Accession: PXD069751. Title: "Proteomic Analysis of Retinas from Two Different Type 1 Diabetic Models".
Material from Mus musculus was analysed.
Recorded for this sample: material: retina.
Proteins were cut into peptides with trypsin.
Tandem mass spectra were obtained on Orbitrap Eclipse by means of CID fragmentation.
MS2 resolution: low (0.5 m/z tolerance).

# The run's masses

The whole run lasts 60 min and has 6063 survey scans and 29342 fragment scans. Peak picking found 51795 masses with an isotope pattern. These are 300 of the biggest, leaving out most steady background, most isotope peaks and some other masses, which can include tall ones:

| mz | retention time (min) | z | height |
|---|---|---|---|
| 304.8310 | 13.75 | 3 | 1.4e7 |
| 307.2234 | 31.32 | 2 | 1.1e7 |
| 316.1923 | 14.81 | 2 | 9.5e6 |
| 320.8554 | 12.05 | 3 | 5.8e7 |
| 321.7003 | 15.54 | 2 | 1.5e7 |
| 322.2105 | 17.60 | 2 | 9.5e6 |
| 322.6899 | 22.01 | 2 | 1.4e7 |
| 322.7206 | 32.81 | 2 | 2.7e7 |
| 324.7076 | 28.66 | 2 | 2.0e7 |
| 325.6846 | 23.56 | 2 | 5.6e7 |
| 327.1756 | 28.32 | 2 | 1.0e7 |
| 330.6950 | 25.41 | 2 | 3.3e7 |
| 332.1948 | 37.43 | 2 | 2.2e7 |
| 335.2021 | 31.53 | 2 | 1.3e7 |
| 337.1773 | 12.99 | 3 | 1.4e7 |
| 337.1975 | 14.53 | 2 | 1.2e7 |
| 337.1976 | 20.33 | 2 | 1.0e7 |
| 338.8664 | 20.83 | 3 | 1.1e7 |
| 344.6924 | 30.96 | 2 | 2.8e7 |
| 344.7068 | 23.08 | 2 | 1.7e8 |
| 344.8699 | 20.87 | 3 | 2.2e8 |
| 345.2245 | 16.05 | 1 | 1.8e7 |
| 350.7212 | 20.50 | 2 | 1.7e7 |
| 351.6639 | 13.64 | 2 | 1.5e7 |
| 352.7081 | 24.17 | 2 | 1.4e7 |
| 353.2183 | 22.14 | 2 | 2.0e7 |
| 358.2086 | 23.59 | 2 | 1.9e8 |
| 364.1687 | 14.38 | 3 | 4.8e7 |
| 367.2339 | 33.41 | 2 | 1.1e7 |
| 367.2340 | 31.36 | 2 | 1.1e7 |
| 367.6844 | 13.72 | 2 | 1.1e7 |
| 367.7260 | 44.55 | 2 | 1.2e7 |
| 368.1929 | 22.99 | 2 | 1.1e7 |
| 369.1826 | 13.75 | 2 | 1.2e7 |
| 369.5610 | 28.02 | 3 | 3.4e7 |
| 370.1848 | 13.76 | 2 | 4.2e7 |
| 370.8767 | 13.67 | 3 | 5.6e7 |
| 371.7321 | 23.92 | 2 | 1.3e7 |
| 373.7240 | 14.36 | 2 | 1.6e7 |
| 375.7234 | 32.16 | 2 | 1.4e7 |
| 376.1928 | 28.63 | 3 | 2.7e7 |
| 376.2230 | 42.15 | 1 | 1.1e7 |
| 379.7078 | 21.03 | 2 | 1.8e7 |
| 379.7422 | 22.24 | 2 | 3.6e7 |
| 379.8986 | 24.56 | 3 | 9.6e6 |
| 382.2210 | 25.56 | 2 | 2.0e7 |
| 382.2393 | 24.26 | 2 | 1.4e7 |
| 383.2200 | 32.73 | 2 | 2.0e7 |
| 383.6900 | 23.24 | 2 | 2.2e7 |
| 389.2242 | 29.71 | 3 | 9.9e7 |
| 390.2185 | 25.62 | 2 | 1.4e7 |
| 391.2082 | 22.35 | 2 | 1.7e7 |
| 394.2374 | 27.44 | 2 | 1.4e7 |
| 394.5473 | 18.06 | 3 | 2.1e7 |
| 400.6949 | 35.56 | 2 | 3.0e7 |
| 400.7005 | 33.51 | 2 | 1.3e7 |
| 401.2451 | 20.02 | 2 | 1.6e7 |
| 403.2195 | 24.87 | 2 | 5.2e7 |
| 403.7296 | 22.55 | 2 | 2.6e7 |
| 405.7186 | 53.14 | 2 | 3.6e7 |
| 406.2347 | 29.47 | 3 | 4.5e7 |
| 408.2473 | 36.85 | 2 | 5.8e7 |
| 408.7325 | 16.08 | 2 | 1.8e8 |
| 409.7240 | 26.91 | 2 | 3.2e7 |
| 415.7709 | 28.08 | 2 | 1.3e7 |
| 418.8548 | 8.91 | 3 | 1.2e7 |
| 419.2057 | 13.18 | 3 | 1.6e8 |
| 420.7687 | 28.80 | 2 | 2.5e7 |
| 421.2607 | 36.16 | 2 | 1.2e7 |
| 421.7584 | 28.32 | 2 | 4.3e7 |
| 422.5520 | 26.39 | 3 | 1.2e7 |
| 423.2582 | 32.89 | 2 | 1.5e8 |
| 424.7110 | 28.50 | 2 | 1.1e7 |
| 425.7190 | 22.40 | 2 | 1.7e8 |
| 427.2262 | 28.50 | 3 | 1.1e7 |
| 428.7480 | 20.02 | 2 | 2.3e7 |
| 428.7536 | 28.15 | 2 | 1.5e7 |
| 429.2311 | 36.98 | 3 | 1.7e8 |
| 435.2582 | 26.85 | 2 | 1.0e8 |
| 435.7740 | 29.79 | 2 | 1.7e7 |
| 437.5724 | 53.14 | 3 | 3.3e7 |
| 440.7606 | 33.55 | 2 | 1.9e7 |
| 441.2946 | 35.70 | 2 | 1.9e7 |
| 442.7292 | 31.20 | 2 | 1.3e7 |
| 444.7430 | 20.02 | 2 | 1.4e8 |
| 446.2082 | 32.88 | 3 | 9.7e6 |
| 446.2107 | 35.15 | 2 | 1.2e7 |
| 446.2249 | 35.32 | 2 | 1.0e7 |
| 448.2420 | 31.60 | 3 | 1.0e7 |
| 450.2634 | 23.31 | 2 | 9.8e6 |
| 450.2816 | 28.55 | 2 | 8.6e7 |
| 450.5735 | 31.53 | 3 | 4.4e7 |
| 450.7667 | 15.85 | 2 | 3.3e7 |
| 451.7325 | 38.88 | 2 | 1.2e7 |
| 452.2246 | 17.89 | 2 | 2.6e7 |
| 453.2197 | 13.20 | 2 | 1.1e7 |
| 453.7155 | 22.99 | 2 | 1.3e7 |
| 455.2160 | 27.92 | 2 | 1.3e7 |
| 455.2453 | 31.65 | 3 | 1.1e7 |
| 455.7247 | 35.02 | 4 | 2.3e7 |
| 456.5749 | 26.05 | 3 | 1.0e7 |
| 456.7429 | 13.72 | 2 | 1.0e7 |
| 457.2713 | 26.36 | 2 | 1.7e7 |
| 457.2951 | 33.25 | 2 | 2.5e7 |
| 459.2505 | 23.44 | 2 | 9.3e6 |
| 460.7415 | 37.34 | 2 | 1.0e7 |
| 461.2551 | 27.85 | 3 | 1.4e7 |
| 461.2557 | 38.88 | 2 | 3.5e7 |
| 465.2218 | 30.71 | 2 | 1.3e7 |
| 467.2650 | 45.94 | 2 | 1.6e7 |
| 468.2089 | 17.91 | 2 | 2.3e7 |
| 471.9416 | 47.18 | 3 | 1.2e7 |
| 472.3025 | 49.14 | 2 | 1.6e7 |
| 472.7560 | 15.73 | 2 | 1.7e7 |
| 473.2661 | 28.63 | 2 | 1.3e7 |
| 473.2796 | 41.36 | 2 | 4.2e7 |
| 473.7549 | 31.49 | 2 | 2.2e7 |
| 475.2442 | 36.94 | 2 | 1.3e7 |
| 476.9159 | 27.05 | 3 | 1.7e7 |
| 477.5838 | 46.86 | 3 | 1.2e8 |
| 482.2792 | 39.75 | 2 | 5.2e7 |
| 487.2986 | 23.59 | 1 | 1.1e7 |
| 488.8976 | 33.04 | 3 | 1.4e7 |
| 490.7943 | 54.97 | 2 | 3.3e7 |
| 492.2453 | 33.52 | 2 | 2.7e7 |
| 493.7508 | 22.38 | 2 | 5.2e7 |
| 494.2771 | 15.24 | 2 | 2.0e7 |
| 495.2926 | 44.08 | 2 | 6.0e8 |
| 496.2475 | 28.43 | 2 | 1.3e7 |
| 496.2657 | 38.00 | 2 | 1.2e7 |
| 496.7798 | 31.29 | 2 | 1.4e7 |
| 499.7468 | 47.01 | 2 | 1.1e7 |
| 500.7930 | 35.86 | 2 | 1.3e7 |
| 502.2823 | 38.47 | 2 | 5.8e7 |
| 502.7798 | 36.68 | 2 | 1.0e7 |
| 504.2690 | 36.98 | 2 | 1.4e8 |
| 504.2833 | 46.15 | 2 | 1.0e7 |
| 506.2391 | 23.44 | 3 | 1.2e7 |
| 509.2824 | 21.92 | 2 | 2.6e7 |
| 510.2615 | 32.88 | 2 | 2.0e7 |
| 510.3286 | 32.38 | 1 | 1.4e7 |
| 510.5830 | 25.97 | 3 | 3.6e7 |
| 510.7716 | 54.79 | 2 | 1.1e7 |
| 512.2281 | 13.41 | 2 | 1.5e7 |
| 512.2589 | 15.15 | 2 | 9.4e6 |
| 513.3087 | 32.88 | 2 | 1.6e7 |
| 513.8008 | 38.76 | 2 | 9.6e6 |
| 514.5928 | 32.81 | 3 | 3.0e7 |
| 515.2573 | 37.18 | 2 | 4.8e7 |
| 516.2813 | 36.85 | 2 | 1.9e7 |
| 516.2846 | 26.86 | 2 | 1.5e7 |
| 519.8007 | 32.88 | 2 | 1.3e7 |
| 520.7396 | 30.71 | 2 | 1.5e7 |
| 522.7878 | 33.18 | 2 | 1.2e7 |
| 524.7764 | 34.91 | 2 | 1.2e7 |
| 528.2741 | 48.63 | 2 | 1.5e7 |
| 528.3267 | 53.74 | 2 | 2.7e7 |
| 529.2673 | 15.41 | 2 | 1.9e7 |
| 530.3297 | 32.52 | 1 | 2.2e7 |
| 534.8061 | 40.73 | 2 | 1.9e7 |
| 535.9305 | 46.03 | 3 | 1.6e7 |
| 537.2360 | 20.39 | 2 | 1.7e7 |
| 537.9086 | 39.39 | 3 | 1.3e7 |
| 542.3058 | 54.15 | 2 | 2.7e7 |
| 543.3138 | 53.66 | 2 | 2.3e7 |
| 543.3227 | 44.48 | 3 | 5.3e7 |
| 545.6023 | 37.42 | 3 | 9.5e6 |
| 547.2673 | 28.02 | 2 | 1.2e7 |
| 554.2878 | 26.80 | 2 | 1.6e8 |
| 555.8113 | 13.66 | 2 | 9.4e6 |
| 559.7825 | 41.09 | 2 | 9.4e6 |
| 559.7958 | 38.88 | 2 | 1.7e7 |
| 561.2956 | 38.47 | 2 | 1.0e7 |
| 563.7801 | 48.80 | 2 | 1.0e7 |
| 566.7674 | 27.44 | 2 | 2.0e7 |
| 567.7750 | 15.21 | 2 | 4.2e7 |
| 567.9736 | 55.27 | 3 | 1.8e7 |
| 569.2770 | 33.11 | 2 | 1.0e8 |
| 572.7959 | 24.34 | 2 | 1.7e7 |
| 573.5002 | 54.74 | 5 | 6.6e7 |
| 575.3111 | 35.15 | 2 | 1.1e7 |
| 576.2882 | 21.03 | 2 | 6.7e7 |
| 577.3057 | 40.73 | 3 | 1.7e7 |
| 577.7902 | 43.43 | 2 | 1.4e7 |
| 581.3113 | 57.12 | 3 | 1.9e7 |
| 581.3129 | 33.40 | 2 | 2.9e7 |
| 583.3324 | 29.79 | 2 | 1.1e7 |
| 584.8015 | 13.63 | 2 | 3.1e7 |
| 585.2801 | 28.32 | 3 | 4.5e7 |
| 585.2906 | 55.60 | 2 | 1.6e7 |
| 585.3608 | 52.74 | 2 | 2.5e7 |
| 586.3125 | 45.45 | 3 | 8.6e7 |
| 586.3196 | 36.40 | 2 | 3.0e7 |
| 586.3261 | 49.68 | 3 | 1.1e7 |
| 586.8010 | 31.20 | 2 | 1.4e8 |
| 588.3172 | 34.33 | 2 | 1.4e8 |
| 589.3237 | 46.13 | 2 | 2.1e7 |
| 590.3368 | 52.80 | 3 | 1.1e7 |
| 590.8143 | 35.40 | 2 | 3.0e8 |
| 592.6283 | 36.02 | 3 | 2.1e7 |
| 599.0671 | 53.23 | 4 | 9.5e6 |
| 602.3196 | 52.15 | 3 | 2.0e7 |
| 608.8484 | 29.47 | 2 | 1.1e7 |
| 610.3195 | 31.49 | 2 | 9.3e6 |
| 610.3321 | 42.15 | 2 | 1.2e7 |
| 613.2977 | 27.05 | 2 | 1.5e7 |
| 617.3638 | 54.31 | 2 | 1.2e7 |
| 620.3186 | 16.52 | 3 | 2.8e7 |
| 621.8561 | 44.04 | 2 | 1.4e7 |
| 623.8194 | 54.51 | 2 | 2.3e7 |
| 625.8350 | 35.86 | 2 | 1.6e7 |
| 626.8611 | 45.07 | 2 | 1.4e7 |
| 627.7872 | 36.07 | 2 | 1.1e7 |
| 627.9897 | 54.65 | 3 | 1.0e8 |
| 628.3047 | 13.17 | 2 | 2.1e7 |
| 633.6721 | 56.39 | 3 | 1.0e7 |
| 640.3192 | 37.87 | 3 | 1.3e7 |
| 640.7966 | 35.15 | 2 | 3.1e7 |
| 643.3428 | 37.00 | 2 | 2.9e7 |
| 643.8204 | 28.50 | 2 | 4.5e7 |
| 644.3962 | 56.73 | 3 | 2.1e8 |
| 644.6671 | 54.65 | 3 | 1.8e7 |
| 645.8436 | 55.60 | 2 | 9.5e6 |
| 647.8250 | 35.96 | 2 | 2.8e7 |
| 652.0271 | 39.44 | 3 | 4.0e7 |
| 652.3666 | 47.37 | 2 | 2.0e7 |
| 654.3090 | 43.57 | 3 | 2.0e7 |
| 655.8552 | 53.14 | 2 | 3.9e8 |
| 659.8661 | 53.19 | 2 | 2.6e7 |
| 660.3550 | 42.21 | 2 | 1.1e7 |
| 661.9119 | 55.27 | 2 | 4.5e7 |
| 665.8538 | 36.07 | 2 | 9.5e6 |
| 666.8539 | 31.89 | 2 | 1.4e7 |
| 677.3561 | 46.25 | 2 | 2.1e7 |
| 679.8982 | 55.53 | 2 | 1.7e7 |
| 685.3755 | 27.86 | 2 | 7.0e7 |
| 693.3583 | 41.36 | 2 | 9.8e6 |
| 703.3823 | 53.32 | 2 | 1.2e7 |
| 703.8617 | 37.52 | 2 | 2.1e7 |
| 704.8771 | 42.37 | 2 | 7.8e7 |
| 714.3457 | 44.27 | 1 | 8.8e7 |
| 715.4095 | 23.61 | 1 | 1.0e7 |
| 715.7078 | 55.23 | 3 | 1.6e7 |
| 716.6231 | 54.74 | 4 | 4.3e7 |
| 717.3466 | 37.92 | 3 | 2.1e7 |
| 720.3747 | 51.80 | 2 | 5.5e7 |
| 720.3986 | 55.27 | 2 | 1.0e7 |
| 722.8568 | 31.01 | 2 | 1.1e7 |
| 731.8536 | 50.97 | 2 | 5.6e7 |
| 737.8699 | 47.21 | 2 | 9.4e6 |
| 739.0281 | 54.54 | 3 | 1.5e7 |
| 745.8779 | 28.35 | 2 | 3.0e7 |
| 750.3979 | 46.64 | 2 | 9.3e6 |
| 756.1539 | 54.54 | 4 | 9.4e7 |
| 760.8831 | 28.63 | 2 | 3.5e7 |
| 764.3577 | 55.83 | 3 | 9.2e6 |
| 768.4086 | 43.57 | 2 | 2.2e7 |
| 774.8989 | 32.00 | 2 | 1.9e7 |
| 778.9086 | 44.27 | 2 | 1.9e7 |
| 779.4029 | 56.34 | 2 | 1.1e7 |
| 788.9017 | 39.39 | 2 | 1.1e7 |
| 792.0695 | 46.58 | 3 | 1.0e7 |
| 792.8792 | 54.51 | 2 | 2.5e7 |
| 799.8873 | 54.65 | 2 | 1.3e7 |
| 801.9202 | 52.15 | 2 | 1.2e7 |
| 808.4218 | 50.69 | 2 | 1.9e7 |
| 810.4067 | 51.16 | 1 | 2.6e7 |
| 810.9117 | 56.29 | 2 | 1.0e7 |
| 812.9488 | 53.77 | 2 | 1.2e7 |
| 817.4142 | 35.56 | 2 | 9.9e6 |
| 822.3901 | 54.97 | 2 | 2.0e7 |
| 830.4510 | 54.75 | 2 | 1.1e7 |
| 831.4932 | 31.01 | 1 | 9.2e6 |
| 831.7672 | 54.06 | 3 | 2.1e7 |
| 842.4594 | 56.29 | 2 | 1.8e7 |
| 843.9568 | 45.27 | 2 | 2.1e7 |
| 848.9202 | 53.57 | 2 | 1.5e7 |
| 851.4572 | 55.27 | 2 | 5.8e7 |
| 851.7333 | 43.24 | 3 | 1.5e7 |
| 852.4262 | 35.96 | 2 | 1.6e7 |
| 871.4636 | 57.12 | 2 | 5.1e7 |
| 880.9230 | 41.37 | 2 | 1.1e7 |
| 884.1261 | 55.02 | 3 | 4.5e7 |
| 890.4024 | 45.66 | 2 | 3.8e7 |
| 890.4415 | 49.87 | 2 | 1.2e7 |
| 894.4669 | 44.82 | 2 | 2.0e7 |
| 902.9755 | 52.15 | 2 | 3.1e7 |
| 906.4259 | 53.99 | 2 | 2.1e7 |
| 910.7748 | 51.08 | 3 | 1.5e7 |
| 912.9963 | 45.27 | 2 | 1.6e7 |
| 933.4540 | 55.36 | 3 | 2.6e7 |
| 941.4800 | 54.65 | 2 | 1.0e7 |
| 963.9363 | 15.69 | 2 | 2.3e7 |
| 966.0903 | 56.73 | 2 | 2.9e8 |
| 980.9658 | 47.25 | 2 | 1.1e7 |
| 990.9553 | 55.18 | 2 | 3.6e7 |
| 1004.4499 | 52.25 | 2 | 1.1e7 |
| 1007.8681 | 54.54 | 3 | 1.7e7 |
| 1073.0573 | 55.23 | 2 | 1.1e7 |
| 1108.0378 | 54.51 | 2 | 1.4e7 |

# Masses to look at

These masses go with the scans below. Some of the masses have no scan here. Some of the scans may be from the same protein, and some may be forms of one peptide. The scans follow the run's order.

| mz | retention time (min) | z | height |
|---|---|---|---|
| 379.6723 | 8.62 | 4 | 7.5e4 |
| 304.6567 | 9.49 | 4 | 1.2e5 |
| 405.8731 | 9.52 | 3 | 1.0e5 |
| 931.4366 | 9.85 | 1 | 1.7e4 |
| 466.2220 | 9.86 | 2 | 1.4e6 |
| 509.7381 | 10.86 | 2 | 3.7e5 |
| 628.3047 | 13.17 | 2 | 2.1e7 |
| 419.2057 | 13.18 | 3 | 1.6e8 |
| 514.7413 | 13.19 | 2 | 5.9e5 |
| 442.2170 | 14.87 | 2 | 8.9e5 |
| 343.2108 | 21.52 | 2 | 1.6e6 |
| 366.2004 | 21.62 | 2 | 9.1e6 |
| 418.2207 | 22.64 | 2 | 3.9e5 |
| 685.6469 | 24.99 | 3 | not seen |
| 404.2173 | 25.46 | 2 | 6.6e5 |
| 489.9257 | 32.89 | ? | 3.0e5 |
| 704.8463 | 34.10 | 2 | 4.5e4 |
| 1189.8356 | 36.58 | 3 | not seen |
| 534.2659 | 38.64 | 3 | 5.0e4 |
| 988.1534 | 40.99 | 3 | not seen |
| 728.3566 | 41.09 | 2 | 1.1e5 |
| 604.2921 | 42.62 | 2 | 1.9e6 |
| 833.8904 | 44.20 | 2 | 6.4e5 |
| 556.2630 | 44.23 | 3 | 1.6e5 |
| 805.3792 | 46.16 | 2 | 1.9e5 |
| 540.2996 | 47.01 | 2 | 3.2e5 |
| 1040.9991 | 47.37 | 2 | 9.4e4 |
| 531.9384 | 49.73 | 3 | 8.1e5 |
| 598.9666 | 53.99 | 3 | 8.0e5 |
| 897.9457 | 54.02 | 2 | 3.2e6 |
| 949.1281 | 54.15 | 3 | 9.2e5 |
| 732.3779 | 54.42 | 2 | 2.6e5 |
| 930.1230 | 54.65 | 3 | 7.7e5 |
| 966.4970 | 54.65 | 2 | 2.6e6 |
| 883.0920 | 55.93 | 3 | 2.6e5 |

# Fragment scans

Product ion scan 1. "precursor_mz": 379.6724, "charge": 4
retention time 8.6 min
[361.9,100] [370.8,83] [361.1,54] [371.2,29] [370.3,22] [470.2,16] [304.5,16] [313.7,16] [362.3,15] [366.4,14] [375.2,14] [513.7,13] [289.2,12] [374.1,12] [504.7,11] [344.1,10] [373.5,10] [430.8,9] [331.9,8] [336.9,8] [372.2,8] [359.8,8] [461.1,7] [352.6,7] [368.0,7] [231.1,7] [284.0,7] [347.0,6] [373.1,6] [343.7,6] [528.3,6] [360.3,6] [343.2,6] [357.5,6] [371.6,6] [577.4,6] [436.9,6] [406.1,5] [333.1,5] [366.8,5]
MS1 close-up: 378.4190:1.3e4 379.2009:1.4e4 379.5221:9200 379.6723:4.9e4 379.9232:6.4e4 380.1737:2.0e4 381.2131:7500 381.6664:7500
Proposed peptides:
#1 AHDHVGHGQSEGER: firm, 99%
Labelled peaks: [(361.1, "y3"), (375.2, "parent-H2O++++"), (513.7, "b10++"), (289.2, "y5++"), (504.7, "b10-H2O++"), (461.1, "b4"), (528.3, "y10++"), (577.4, "y5"), (406.1, "b8++")]

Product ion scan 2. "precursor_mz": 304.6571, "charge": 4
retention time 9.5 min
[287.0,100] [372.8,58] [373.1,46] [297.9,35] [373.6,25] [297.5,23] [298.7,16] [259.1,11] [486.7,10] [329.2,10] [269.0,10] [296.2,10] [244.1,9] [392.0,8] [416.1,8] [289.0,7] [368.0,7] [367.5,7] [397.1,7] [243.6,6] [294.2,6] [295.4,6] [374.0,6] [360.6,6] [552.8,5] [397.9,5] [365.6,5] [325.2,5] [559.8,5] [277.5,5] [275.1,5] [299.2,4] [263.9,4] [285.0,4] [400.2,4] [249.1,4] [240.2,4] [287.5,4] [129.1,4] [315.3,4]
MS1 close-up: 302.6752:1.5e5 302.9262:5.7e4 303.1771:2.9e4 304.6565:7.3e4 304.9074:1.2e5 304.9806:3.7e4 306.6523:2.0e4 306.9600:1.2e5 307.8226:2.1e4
Proposed peptides:
#1 VMHQPHAGNPK: firm, 98%
Labelled peaks: [(287.0, "b8+++"), (372.8, "y10+++"), (297.5, "b5++"), (486.7, "b9++"), (329.2, "y9+++"), (244.1, "y2"), (368.0, "b3"), (243.6, "y5++"), (360.6, "y7++"), (365.6, "b6++")]

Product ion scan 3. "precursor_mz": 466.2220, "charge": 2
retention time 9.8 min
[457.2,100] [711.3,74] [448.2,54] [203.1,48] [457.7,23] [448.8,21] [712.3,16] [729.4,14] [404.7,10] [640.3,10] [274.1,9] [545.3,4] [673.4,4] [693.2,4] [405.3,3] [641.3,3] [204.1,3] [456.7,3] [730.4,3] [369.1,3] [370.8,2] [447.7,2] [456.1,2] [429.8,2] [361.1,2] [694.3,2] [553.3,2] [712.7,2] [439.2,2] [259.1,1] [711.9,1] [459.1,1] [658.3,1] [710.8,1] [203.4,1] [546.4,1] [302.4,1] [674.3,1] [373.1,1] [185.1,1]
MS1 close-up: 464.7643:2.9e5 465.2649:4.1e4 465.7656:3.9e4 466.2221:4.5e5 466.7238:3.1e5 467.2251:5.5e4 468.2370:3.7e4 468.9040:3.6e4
Proposed peptides:
#1 EEKPSSAPS: firm, 99%
Labelled peaks: [(457.2, "parent-H2O++"), (711.3, "b7-H2O"), (448.2, "y5"), (203.1, "y2"), (729.4, "b7"), (404.7, "b8-H2O++"), (640.3, "b6-H2O"), (274.1, "y3"), (545.3, "y6"), (673.4, "y7"), (730.4, "b7 13C"), (369.1, "b3-H2O"), (546.4, "y6 13C"), (674.3, "y7 13C")]

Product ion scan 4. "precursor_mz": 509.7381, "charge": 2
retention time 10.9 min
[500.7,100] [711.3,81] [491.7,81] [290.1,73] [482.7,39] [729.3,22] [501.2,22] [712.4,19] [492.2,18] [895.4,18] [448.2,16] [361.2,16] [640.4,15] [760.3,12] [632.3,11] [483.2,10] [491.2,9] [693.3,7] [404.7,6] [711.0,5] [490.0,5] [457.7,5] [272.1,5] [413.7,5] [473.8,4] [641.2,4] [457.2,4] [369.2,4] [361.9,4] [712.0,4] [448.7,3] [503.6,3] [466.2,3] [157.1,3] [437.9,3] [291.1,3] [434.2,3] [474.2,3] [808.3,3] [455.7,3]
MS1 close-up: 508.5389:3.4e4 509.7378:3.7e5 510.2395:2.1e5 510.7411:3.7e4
Compared with scan 3, this peptide measures about 87.03 Da heavier. Recurring here: that scan's b7. Moved by the same mass: that scan's y2 to 290.1 (y3 here), y3 to 361.2 (y4 here), y6 to 632.3 (y7 here), y7 to 760.3 (y8 here).
Proposed peptides:
#1 EEKPSSAPSS: firm, 99%
Labelled peaks: [(500.7, "parent-H2O++"), (711.3, "b7-H2O"), (290.1, "y3"), (729.3, "b7"), (895.4, "b9-H2O"), (448.2, "y5"), (361.2, "y4"), (640.4, "b6-H2O"), (760.3, "y8"), (632.3, "y7"), (272.1, "y3-H2O"), (457.2, "b9++"), (369.2, "b3-H2O"), (466.2, "b4-H2O"), (808.3, "b8-H2O")]

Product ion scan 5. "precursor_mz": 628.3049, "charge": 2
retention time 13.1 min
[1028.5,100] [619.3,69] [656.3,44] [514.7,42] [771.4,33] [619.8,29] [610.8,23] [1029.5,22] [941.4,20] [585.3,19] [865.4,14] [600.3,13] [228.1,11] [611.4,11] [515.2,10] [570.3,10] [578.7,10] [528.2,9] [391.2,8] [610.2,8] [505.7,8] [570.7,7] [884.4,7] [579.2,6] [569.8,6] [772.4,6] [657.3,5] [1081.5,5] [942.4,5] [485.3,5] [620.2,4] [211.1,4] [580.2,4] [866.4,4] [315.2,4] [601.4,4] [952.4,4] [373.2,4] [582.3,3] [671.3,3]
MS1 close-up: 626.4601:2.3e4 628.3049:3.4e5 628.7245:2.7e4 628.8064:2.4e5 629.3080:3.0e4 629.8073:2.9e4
Proposed peptides:
#1 VQSGLDAGHSER: firm, 99%
Labelled peaks: [(1028.5, "y10"), (619.3, "parent-H2O++"), (656.3, "y6"), (514.7, "y10++"), (771.4, "y7"), (1029.5, "y10 13C"), (941.4, "y9"), (585.3, "y5"), (865.4, "b9"), (600.3, "b6"), (228.1, "b2"), (578.7, "y11++"), (528.2, "y4"), (391.2, "y3"), (884.4, "y8"), (569.8, "y11-H2O++"), (772.4, "y7 13C"), (657.3, "y6 13C"), (1081.5, "b11"), (942.4, "y9 13C"), (485.3, "b5"), (211.1, "b2-NH3"), (315.2, "b3"), (601.4, "b6 13C"), (952.4, "b10"), (373.2, "y3-H2O"), (582.3, "b6-H2O"), (671.3, "b7")]

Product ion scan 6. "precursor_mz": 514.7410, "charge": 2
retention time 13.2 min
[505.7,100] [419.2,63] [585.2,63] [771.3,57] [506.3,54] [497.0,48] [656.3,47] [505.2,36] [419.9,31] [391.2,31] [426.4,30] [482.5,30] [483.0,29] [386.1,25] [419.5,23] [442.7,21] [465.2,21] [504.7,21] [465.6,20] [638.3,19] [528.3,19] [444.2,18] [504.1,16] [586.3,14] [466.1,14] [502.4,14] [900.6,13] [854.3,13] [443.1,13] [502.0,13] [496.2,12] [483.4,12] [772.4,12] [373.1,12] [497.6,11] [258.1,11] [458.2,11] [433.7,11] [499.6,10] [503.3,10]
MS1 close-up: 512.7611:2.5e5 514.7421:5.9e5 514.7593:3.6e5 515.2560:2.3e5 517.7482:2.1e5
Compared with scan 5, this peptide measures about 227.13 Da lighter. The two peak together, so the shorter may have broken off the longer in the ion source. Recurring here: scan 5's y3, y4, y5, y6 and y7. Shifted by that mass: scan 5's b5 to 258.1 (b3 here), b6 to 373.1 (b4 here), b7 to 444.2 (b5 here), b9 to 638.3 (b7 here), b11 to 854.3 (b9 here).
Proposed peptides:
#1 SGLDAGHSER: firm, 99%
Labelled peaks: [(505.7, "parent-H2O++"), (585.2, "y5"), (771.3, "y7"), (656.3, "y6"), (391.2, "y3"), (386.1, "y7++"), (442.7, "y8++"), (638.3, "b7"), (528.3, "y4"), (444.2, "b5"), (586.3, "y5 13C"), (854.3, "b9"), (772.4, "y7 13C"), (373.1, "b4"), (258.1, "b3")]

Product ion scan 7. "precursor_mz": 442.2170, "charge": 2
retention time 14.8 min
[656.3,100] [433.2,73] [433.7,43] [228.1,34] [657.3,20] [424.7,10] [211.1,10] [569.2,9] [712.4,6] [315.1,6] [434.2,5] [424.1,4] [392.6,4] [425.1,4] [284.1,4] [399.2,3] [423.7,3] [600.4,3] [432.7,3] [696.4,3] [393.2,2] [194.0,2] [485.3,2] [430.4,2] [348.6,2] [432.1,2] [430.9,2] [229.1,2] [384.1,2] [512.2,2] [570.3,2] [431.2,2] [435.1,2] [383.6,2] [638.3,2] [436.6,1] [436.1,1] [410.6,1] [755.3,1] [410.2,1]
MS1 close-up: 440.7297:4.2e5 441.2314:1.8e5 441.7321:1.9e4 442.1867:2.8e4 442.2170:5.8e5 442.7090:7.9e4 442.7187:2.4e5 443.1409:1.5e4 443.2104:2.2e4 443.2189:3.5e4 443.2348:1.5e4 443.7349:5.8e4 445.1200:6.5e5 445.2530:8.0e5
Relative to scan 5, the neutral mass is about 372.18 Da lighter. Shared peaks include that scan's b2, b3, b5 and b6. Moved by the same mass, divided by the ion's charge: that scan's y6 to 284.1 (y3 here), y7 to 399.2 (y4 here), y9 to 569.2 (y6 here), y10 to 656.3 (y7 here), y11++ to 392.6 (y8++ here).
Proposed peptides:
#1 VQSGLDAGH: firm, 99%
Labelled peaks: [(656.3, "y7"), (433.2, "parent-H2O++"), (228.1, "b2"), (657.3, "y7 13C"), (211.1, "b2-NH3"), (569.2, "y6"), (315.1, "b3"), (392.6, "y8++"), (284.1, "y3"), (399.2, "y4"), (600.4, "b6"), (485.3, "b5"), (570.3, "y6 13C")]

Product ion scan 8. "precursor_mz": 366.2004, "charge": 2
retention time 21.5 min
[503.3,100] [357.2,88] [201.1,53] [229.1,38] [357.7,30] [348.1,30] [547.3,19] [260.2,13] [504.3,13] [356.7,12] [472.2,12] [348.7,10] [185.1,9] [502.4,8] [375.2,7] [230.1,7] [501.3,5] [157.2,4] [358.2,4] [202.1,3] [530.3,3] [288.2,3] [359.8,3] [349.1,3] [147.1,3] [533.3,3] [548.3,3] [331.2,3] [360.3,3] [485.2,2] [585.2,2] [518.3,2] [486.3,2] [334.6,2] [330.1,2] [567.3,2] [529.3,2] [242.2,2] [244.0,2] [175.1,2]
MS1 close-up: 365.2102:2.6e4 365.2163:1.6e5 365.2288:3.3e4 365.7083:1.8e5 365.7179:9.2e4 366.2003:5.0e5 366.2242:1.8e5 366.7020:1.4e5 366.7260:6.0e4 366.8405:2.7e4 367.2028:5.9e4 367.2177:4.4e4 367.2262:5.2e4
Proposed peptides:
#1 ETGSPLK: fair, 80%
Labelled peaks: [(260.2, "y2 or a3"), (472.2, "b5"), (375.2, "b4"), (501.3, "y5"), (288.2, "b3"), (147.1, "y1"), (585.2, "b6"), (567.3, "b6-H2O"), (242.2, "y2-H2O")]

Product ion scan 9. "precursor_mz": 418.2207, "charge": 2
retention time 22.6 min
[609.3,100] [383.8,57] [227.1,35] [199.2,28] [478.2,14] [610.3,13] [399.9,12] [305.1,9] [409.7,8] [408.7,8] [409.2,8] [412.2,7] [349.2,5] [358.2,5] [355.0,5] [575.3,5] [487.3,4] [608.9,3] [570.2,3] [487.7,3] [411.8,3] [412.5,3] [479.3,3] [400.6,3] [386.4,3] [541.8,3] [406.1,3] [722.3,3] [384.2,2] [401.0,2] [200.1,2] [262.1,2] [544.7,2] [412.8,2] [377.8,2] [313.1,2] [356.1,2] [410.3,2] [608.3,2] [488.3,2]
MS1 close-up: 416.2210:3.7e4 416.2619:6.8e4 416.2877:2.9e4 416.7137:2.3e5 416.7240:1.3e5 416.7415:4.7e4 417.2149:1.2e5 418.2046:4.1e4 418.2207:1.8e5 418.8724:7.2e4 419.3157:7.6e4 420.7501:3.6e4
Proposed peptides:
#1 LLMESSR: firm, 99%
Labelled peaks: [(609.3, "y5"), (227.1, "b2"), (199.2, "a2"), (478.2, "y4"), (610.3, "y5 13C"), (305.1, "y5++"), (409.2, "parent-H2O++"), (349.2, "y3"), (358.2, "b3"), (487.3, "b4"), (479.3, "y4 13C"), (722.3, "y6"), (262.1, "y2")]

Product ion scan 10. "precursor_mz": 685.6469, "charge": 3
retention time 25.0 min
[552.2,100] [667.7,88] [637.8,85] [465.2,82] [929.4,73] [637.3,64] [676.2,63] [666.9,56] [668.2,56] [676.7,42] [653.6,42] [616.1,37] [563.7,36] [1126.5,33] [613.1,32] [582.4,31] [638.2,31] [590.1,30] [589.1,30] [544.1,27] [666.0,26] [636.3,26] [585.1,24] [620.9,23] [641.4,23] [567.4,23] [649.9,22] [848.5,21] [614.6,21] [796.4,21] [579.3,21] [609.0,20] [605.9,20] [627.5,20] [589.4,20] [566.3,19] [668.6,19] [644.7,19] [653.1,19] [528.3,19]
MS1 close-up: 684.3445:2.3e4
Proposed peptides:
#1 TGPEAETPGASGAPGEAEAAER: tentative, 60%
Labelled peaks: [(465.2, "y9++"), (929.4, "y9"), (637.3, "y14++"), (563.7, "b13++"), (1126.5, "b13"), (585.1, "b6"), (567.4, "b6-H2O"), (796.4, "b18-H2O++"), (528.3, "b12++")]

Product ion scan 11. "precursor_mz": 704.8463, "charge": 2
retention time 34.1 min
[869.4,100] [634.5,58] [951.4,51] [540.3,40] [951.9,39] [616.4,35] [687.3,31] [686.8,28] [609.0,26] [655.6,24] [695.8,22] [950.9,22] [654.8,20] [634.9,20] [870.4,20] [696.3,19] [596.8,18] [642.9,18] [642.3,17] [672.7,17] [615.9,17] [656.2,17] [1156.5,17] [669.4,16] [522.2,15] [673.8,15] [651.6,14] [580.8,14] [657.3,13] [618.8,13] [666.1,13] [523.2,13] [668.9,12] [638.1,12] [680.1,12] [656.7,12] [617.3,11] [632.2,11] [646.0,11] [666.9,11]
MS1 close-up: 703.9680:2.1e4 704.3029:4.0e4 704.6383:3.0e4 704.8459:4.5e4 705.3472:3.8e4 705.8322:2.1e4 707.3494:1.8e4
Proposed peptides:
#1 TPQNVPYQDLPH: speculative, 35%
Labelled peaks: [(869.4, "y7"), (540.3, "b5"), (695.8, "parent-H2O++"), (870.4, "y7 13C"), (1156.5, "b10"), (522.2, "b5-H2O")]

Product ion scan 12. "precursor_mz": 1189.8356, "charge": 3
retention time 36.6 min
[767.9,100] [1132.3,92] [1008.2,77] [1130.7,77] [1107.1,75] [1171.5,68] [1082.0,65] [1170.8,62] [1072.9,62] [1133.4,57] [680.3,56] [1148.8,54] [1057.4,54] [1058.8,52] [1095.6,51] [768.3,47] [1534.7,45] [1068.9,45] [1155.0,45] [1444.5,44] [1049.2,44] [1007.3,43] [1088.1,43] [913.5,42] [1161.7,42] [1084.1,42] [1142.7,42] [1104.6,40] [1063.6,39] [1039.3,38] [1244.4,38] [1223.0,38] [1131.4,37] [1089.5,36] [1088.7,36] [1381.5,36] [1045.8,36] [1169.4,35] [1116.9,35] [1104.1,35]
Proposed peptides:
#1 EHQEGVPNSDEGYWDSTTPGPEEESISNSSSSK via the M+1 peak: tentative, 40%
Labelled peaks: [(680.3, "b6"), (1534.7, "y15"), (1444.5, "y27++"), (1142.7, "b21++")]

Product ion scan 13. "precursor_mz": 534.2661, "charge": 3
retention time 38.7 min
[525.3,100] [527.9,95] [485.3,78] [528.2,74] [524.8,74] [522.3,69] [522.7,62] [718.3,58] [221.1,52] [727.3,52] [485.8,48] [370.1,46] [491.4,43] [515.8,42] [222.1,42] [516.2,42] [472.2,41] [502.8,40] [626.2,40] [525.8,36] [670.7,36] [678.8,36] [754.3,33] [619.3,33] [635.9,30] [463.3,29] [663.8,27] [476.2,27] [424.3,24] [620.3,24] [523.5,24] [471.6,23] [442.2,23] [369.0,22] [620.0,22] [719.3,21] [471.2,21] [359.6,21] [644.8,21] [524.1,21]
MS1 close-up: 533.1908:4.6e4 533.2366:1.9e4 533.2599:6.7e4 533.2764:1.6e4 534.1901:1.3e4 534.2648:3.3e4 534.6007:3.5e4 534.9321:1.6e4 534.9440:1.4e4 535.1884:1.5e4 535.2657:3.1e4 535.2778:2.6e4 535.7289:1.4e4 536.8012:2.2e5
Proposed peptides:
#1 QIDYVVEQYTNTK: good, 90%
Labelled peaks: [(528.2, "parent-H2O+++"), (718.3, "b6"), (626.2, "y5"), (754.3, "y6"), (619.3, "b5"), (463.3, "y4"), (424.3, "b7++"), (442.2, "y7++"), (719.3, "b6 13C"), (359.6, "b6++")]

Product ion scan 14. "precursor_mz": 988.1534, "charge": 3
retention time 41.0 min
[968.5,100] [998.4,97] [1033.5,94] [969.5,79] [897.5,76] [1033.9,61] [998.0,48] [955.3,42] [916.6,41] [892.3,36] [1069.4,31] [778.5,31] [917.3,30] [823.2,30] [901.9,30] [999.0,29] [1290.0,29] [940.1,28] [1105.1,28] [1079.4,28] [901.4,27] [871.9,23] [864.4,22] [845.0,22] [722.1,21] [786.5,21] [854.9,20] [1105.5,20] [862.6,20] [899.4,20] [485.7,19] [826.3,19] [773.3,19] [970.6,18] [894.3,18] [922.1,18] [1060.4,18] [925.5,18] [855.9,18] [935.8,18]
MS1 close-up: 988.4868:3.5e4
Proposed peptides:
#1 PIEAAMAAAAAPGSGNGVGGGGGTAGPGSGAGTLPR: tentative, 60%
Labelled peaks: [(968.5, "b11"), (998.4, "y25++"), (1033.5, "y26++"), (897.5, "b10"), (1069.4, "y27++"), (1290.0, "b33++"), (854.9, "b21++"), (826.3, "b9")]

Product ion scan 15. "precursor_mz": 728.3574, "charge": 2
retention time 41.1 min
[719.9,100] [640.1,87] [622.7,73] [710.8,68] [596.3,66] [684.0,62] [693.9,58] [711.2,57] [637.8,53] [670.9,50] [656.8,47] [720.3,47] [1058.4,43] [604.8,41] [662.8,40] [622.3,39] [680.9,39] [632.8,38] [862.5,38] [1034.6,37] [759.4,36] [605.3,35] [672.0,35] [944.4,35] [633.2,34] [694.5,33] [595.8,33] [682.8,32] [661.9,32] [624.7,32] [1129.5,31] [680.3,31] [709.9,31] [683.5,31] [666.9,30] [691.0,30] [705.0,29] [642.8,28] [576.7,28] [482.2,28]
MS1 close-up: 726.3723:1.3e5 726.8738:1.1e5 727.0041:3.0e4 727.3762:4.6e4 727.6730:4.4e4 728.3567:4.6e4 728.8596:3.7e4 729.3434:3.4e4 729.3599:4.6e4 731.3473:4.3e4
Proposed peptides:
#1 LVNADGQYLFC[Carbamidomethyl]R: firm, 99%
Labelled peaks: [(1058.4, "y8"), (622.3, "y10++"), (1129.5, "y9"), (482.2, "y3")]

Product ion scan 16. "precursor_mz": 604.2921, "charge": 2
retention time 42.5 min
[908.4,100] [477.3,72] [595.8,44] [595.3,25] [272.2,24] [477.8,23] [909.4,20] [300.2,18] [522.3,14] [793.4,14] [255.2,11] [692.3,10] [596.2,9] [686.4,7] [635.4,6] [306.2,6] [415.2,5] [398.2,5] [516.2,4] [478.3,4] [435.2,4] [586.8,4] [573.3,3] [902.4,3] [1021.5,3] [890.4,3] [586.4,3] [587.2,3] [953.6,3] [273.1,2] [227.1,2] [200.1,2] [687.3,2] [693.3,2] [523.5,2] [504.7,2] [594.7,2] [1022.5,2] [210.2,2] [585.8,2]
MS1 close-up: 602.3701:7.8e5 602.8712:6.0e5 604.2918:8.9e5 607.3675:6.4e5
Proposed peptides:
#1 WIDTGLSEMR: firm, 99%
Labelled peaks: [(908.4, "y8"), (595.8, "parent-H2O++"), (272.2, "a2"), (909.4, "y8 13C"), (300.2, "b2"), (522.3, "y4"), (793.4, "y7"), (692.3, "y6"), (686.4, "b6"), (635.4, "y5"), (306.2, "y2"), (415.2, "b3"), (398.2, "b3-NH3"), (516.2, "b4"), (435.2, "y3"), (573.3, "b5"), (902.4, "b8"), (1021.5, "y9"), (890.4, "y8-H2O"), (687.3, "b6 13C"), (693.3, "y6 13C"), (523.5, "y4 13C"), (1022.5, "y9 13C")]

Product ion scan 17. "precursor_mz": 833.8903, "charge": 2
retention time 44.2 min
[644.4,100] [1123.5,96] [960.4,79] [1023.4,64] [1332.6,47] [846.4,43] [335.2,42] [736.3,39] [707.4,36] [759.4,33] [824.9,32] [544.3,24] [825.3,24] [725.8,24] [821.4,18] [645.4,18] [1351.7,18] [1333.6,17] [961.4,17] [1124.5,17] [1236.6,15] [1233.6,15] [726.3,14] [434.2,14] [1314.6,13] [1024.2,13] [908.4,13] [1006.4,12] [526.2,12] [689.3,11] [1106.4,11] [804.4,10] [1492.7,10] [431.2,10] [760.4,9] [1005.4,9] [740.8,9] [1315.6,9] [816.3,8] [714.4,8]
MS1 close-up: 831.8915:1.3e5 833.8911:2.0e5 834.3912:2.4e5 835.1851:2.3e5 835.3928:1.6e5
Proposed peptides:
#1 SEVDLYNSDPLVC[Carbamidomethyl]R: firm, 99%
Labelled peaks: [(644.4, "y5"), (1123.5, "y9"), (960.4, "y8"), (1023.4, "b9"), (1332.6, "b12"), (846.4, "y7"), (335.2, "y2"), (707.4, "b6"), (759.4, "y6"), (824.9, "parent-H2O++"), (544.3, "b5"), (725.8, "y12++"), (821.4, "b7"), (645.4, "y5 13C"), (1351.7, "y11"), (961.4, "y8 13C"), (1124.5, "y9 13C"), (1236.6, "y10"), (1233.6, "b11"), (434.2, "y3"), (1314.6, "b12-H2O"), (908.4, "b8"), (1006.4, "b9-NH3"), (526.2, "b5-H2O"), (689.3, "b6-H2O"), (1106.4, "y9-NH3"), (804.4, "b7-NH3"), (1492.7, "b13"), (431.2, "b4"), (760.4, "y6 13C"), (1005.4, "b9-H2O")]

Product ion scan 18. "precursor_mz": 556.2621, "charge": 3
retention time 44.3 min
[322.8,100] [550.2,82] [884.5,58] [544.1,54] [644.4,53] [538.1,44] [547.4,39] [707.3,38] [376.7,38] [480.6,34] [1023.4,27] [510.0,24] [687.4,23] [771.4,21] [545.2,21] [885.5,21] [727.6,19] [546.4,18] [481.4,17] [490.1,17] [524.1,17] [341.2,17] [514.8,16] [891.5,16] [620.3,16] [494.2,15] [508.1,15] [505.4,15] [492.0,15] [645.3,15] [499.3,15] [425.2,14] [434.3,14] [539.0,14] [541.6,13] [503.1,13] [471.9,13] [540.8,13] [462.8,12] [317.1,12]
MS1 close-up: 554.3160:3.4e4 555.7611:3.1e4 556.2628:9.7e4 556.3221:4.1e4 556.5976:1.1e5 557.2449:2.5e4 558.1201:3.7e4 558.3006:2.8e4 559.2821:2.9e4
The same neutral mass as scan 17, in a different charge state and at about the same time. Shared peaks include scan 17's b5, b6, b9, y3 and y5.
Proposed peptides:
#1 SEVDLYNSDPLVC[Carbamidomethyl]R: good, 90%
Labelled peaks: [(322.8, "y5++"), (550.2, "parent-H2O+++"), (544.1, "b5"), (644.4, "y5"), (547.4, "y4"), (707.3, "b6"), (480.6, "y8++"), (1023.4, "b9"), (545.2, "b5 13C"), (645.3, "y5 13C"), (434.3, "y3"), (471.9, "y8-H2O++"), (317.1, "y2-H2O")]

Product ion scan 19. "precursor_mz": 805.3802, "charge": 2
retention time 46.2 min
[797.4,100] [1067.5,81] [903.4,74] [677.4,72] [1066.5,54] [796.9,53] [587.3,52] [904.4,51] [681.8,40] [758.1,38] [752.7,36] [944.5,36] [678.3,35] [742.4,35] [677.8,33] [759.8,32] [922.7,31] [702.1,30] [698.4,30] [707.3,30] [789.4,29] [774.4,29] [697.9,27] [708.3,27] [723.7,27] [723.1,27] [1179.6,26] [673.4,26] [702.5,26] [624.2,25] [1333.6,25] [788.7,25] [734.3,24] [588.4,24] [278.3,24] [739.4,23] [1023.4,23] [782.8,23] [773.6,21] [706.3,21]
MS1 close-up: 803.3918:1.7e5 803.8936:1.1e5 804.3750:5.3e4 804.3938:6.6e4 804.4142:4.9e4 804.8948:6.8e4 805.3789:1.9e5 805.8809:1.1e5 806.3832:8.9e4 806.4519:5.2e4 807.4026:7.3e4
Compared with scan 18, the neutral mass is about 57.02 Da lighter. Shared peaks include that scan's b6 and b9. Shifted by that mass: that scan's y5 to 587.3.
Proposed peptides:
#1 SEVDLYNSDPLVCR: firm, 99%
Labelled peaks: [(903.4, "y8"), (1066.5, "y9"), (587.3, "y5"), (904.4, "y8 13C"), (707.3, "b6"), (789.4, "y7"), (1179.6, "y10"), (702.5, "y6"), (588.4, "y5 13C"), (278.3, "y2"), (1023.4, "b9")]

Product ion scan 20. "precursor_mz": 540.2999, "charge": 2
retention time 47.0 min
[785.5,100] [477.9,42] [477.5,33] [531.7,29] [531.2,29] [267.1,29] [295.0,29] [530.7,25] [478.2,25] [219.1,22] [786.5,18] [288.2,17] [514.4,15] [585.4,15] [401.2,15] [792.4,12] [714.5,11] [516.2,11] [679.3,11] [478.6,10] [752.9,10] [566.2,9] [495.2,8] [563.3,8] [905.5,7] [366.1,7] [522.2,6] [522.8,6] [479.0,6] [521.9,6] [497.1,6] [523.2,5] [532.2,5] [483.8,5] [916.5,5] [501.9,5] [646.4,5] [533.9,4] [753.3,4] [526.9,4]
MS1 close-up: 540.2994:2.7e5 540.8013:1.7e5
Proposed peptides:
#1 YMAEALLLR: firm, 99%
Labelled peaks: [(785.5, "y7"), (531.2, "parent-H2O++"), (267.1, "a2"), (295.0, "b2"), (786.5, "y7 13C"), (288.2, "y2"), (514.4, "y4"), (585.4, "y5"), (401.2, "y3"), (792.4, "b7"), (714.5, "y6"), (679.3, "b6"), (566.2, "b5"), (495.2, "b4"), (905.5, "b8"), (366.1, "b3"), (916.5, "y8")]

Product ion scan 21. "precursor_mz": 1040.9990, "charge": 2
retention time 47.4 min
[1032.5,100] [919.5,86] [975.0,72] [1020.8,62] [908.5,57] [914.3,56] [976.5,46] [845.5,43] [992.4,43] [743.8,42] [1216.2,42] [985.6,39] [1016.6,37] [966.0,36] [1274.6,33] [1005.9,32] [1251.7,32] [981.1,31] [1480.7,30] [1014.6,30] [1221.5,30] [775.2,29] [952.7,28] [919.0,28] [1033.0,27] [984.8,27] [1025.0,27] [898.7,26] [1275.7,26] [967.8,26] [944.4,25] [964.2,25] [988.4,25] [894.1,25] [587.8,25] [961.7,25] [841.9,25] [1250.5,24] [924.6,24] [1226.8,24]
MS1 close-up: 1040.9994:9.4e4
Proposed peptides:
#1 EDDKLTEEEFIEGTLANK: good, 90%
Labelled peaks: [(919.5, "y16++"), (976.5, "y17++"), (845.5, "y8"), (992.4, "y9"), (1480.7, "y13"), (1250.5, "y11")]

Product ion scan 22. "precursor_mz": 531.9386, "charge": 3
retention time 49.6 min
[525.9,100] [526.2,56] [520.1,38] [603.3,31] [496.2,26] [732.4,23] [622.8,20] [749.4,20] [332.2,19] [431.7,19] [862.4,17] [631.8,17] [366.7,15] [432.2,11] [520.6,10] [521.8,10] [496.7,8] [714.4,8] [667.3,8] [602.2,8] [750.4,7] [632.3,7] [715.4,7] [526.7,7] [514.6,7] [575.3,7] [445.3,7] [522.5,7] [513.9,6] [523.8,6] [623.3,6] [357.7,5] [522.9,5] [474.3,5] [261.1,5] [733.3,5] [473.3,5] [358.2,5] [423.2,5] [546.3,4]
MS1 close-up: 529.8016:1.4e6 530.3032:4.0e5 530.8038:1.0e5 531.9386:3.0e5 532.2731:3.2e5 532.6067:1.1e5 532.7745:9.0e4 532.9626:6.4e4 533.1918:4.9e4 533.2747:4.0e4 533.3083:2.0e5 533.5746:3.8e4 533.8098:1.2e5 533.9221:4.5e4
Proposed peptides:
#1 LTEEEFIEGTLANK: firm, 99%
Labelled peaks: [(525.9, "parent-H2O+++"), (603.3, "y6"), (496.2, "b8++"), (732.4, "y7"), (622.8, "b11-H2O++"), (749.4, "b6"), (332.2, "y3"), (431.7, "b7++"), (862.4, "b7"), (631.8, "b11++"), (366.7, "y7++"), (714.4, "y7-H2O"), (667.3, "b12++"), (602.2, "b5"), (750.4, "b6 13C"), (575.3, "b10++"), (445.3, "y4"), (357.7, "y7-H2O++"), (261.1, "y2"), (733.3, "y7 13C"), (473.3, "b4"), (546.3, "y5")]

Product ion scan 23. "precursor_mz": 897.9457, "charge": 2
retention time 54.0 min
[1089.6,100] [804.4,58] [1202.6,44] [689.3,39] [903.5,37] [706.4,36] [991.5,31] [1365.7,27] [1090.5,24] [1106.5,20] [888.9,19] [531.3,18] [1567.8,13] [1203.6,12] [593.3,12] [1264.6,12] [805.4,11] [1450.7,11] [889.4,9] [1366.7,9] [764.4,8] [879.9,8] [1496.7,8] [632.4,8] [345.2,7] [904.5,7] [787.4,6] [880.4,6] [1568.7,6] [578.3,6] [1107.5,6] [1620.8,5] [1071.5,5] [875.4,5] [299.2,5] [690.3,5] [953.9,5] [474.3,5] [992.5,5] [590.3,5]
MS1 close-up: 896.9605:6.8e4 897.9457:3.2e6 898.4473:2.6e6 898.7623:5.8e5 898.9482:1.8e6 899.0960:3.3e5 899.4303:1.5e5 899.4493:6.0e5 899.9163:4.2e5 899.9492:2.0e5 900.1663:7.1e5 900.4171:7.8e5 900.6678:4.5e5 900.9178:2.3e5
Proposed peptides:
#1 VQAMYIWVDGTGEGLR: firm, 99%
Labelled peaks: [(1089.6, "y10"), (804.4, "y8"), (1202.6, "y11"), (689.3, "y7"), (903.5, "y9"), (706.4, "b6"), (991.5, "b8"), (1365.7, "y12"), (1090.5, "y10 13C"), (1106.5, "b9"), (888.9, "parent-H2O++"), (531.3, "y5"), (1567.8, "y14"), (1203.6, "y11 13C"), (593.3, "b5"), (1264.6, "b11"), (805.4, "y8 13C"), (1450.7, "b13"), (1366.7, "y12 13C"), (1496.7, "y13"), (632.4, "y6"), (345.2, "y3"), (904.5, "y9 13C"), (787.4, "y8-NH3"), (1568.7, "y14 13C"), (1107.5, "b9 13C"), (1620.8, "b15"), (1071.5, "y10-H2O"), (875.4, "b7-NH3"), (299.2, "b3"), (690.3, "y7 13C"), (474.3, "y4"), (992.5, "b8 13C")]

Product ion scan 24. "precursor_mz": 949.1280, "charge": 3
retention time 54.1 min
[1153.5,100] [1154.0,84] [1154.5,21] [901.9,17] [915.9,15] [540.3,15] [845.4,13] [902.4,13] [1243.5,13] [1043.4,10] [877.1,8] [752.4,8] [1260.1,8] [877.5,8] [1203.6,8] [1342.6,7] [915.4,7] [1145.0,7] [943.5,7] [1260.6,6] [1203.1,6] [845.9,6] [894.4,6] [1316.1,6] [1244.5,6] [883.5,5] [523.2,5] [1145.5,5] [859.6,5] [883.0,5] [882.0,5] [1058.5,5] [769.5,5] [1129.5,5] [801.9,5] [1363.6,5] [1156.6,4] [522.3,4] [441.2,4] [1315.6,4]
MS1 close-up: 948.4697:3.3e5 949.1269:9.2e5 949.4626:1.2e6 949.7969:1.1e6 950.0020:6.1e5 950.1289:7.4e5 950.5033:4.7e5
Proposed peptides:
#1 TPQNVPYQDLPHLVNADGQYLFC[Carbamidomethyl]R: good, 90%
Labelled peaks: [(1153.5, "y19++"), (901.9, "y15++"), (915.9, "y23+++"), (540.3, "b5"), (845.4, "y14++"), (1243.5, "y10"), (1043.4, "b9"), (752.4, "b13++"), (1260.1, "y21++"), (1342.6, "y11"), (943.5, "y7"), (1203.1, "y20++"), (894.4, "b16++"), (1244.5, "y10 13C"), (523.2, "b5-NH3"), (1058.5, "y8"), (1129.5, "y9"), (801.9, "b14++"), (1363.6, "y23-H2O++"), (1156.6, "b10"), (441.2, "b4")]

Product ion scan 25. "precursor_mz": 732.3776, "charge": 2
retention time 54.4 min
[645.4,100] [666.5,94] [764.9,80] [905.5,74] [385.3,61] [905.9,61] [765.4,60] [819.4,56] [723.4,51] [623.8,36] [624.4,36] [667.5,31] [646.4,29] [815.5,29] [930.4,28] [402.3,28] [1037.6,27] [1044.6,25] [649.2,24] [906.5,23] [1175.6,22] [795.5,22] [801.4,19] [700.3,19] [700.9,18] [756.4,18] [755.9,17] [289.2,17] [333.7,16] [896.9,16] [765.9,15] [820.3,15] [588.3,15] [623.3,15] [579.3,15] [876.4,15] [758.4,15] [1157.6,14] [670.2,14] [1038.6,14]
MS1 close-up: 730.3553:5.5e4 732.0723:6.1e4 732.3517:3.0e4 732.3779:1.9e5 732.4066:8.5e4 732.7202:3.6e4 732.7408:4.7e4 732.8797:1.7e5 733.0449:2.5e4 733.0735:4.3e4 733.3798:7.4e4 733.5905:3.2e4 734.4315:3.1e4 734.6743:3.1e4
Proposed peptides:
#1 AFSDLDGIGSVLGGR: firm, 99%
Labelled peaks: [(645.4, "y7"), (819.4, "b8"), (723.4, "parent-H2O++"), (623.8, "y13++"), (646.4, "y7 13C"), (815.5, "y9"), (930.4, "y10"), (402.3, "y4"), (1044.6, "b11-H2O"), (649.2, "b6"), (1175.6, "b12"), (801.4, "b8-H2O"), (289.2, "y3"), (820.3, "b8 13C"), (588.3, "y6"), (876.4, "b9"), (758.4, "y8"), (1157.6, "b12-H2O")]

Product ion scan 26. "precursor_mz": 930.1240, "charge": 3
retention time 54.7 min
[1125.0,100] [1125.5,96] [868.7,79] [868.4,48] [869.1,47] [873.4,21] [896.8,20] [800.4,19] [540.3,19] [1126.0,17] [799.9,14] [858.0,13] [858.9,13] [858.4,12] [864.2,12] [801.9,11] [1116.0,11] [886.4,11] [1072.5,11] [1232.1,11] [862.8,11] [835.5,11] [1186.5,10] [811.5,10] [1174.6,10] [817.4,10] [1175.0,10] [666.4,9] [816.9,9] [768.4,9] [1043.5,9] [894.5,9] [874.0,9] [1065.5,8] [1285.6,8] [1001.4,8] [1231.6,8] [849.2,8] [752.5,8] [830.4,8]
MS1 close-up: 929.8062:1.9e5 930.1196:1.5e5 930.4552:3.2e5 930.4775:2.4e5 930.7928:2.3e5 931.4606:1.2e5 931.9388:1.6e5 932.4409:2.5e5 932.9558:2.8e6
Compared with scan 24, the neutral mass is about 57.01 Da lighter. The peaks in common include that scan's b5, b9, b13++, b14++ and b16++. Shifted by that mass: scan 24's y7 to 886.4, y8 to 1001.4, y9 to 1072.5, y10 to 1186.5, y11 to 1285.6.
Proposed peptides:
#1 TPQNVPYQDLPHLVNADGQYLFCR: firm, 99%
Labelled peaks: [(1125.0, "y19++"), (868.4, "y7-H2O"), (873.4, "y15++"), (800.4, "b7"), (540.3, "b5"), (801.9, "b14++"), (1116.0, "y19-H2O++"), (886.4, "y7"), (1072.5, "y9"), (1232.1, "y21++"), (1186.5, "y10"), (811.5, "y6-H2O"), (1174.6, "y20++"), (817.4, "y14++"), (768.4, "y13++"), (1043.5, "b9"), (894.5, "b16++"), (1285.6, "y11"), (1001.4, "y8"), (752.5, "b13++")]

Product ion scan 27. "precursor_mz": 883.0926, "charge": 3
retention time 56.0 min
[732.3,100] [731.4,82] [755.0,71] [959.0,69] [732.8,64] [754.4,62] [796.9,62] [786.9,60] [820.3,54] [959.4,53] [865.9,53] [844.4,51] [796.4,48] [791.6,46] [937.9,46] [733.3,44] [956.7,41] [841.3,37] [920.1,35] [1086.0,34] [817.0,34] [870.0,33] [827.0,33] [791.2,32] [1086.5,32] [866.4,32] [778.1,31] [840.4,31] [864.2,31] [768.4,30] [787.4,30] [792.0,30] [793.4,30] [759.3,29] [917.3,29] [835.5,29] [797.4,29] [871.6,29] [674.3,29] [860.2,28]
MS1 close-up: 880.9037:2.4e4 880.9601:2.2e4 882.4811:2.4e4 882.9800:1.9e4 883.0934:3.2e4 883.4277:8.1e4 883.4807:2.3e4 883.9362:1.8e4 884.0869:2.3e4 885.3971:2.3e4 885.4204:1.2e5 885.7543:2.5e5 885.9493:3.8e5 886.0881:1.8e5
Proposed peptides:
#1 ITGTNAEVMPAQWEFQIGPCEGIR: good, 90%
Labelled peaks: [(731.4, "y7"), (959.4, "b17++"), (844.4, "y8"), (866.4, "y15++"), (674.3, "y6")]

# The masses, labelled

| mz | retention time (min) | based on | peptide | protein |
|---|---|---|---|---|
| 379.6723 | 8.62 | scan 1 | AHDHVGHGQSEGER | Mgll |
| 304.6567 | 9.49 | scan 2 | VMHQPHAGNPK | Cryaa |
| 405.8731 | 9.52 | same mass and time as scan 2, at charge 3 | VMHQPHAGNPK | Cryaa |
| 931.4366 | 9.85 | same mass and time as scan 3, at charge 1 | EEKPSSAPS | Cryaa |
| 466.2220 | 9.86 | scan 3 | EEKPSSAPS | Cryaa |
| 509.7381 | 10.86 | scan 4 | EEKPSSAPSS | Cryaa |
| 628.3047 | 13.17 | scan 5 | VQSGLDAGHSER | Cryaa |
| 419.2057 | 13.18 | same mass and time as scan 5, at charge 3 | VQSGLDAGHSER | Cryaa |
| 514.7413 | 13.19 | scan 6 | SGLDAGHSER | Cryaa |
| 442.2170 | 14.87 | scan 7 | VQSGLDAGH | Cryaa |
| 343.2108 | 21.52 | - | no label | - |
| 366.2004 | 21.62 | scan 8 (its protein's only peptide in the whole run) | ETGSPLK (uncertain) | Zfp94, if the peptide is right (rests on one peptide) |
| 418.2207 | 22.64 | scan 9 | LLMESSR | Mgll |
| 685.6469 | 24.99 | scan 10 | TGPEAETPGASGAPGEAEAAER (uncertain) | Clic6, if the peptide is right |
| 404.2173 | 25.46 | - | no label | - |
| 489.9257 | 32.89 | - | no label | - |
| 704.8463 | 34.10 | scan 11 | TPQNVPYQDLPH (only a guess) | Mgll, if the peptide is right |
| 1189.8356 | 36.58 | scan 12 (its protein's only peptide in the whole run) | EHQEGVPNSDEGYWDSTTPGPEEESISNSSSSK via the M+1 peak (only a guess) | Amer2, if the peptide is right (rests on one peptide) |
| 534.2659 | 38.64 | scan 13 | QIDYVVEQYTNTK | Prom1 |
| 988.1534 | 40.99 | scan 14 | PIEAAMAAAAAPGSGNGVGGGGGTAGPGSGAGTLPR (uncertain) | Tomm70, if the peptide is right |
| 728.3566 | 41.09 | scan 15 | LVNADGQYLFC[Carbamidomethyl]R | Mgll |
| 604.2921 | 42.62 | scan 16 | WIDTGLSEMR | Cryab |
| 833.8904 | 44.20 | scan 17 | SEVDLYNSDPLVC[Carbamidomethyl]R | Mgll |
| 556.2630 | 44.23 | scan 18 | SEVDLYNSDPLVC[Carbamidomethyl]R | Mgll |
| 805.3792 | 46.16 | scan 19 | SEVDLYNSDPLVCR | Mgll |
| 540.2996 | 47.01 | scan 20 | YMAEALLLR | Tomm70 |
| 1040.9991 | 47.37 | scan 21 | EDDKLTEEEFIEGTLANK | Rcvrn |
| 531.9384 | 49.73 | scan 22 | LTEEEFIEGTLANK | Rcvrn |
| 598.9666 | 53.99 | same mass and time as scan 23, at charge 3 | VQAMYIWVDGTGEGLR | Glul |
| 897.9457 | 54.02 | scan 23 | VQAMYIWVDGTGEGLR | Glul |
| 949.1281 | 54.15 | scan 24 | TPQNVPYQDLPHLVNADGQYLFC[Carbamidomethyl]R | Mgll |
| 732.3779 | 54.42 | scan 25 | AFSDLDGIGSVLGGR | Prom1 |
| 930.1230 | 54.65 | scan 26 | TPQNVPYQDLPHLVNADGQYLFCR | Mgll |
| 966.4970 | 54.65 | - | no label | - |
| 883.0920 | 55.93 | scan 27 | ITGTNAEVMPAQWEFQIGPCEGIR | Glul |

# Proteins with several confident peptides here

- Scans 1, 9, 15, 17, 18, 19, 24 and 26: 5 peptides of Monoglyceride lipase (Mgll, O35678). These scans cover residues 10-33, 74-87, 189-202 and 249-255 of its 303 residues. Scan 11 may belong here too.
- Scans 2, 3, 4, 5, 6 and 7: 6 peptides of Alpha-crystallin A chain (Cryaa, P24622). These scans cover residues 71-81, 169-180 and 187-196 of its 196 residues.
- Scans 13 and 25: 2 peptides of Prominin-1 (Prom1, O54990). These scans cover residues 212-224 and 227-241 of its 867 residues.
- Scans 21 and 22: 2 peptides of Recoverin (Rcvrn, P34057). These scans cover residues 163-180 of its 202 residues.
- Scans 23 and 27: 2 peptides of Glutamine synthetase (Glul, P15105). These scans cover residues 26-41 and 190-213 of its 373 residues.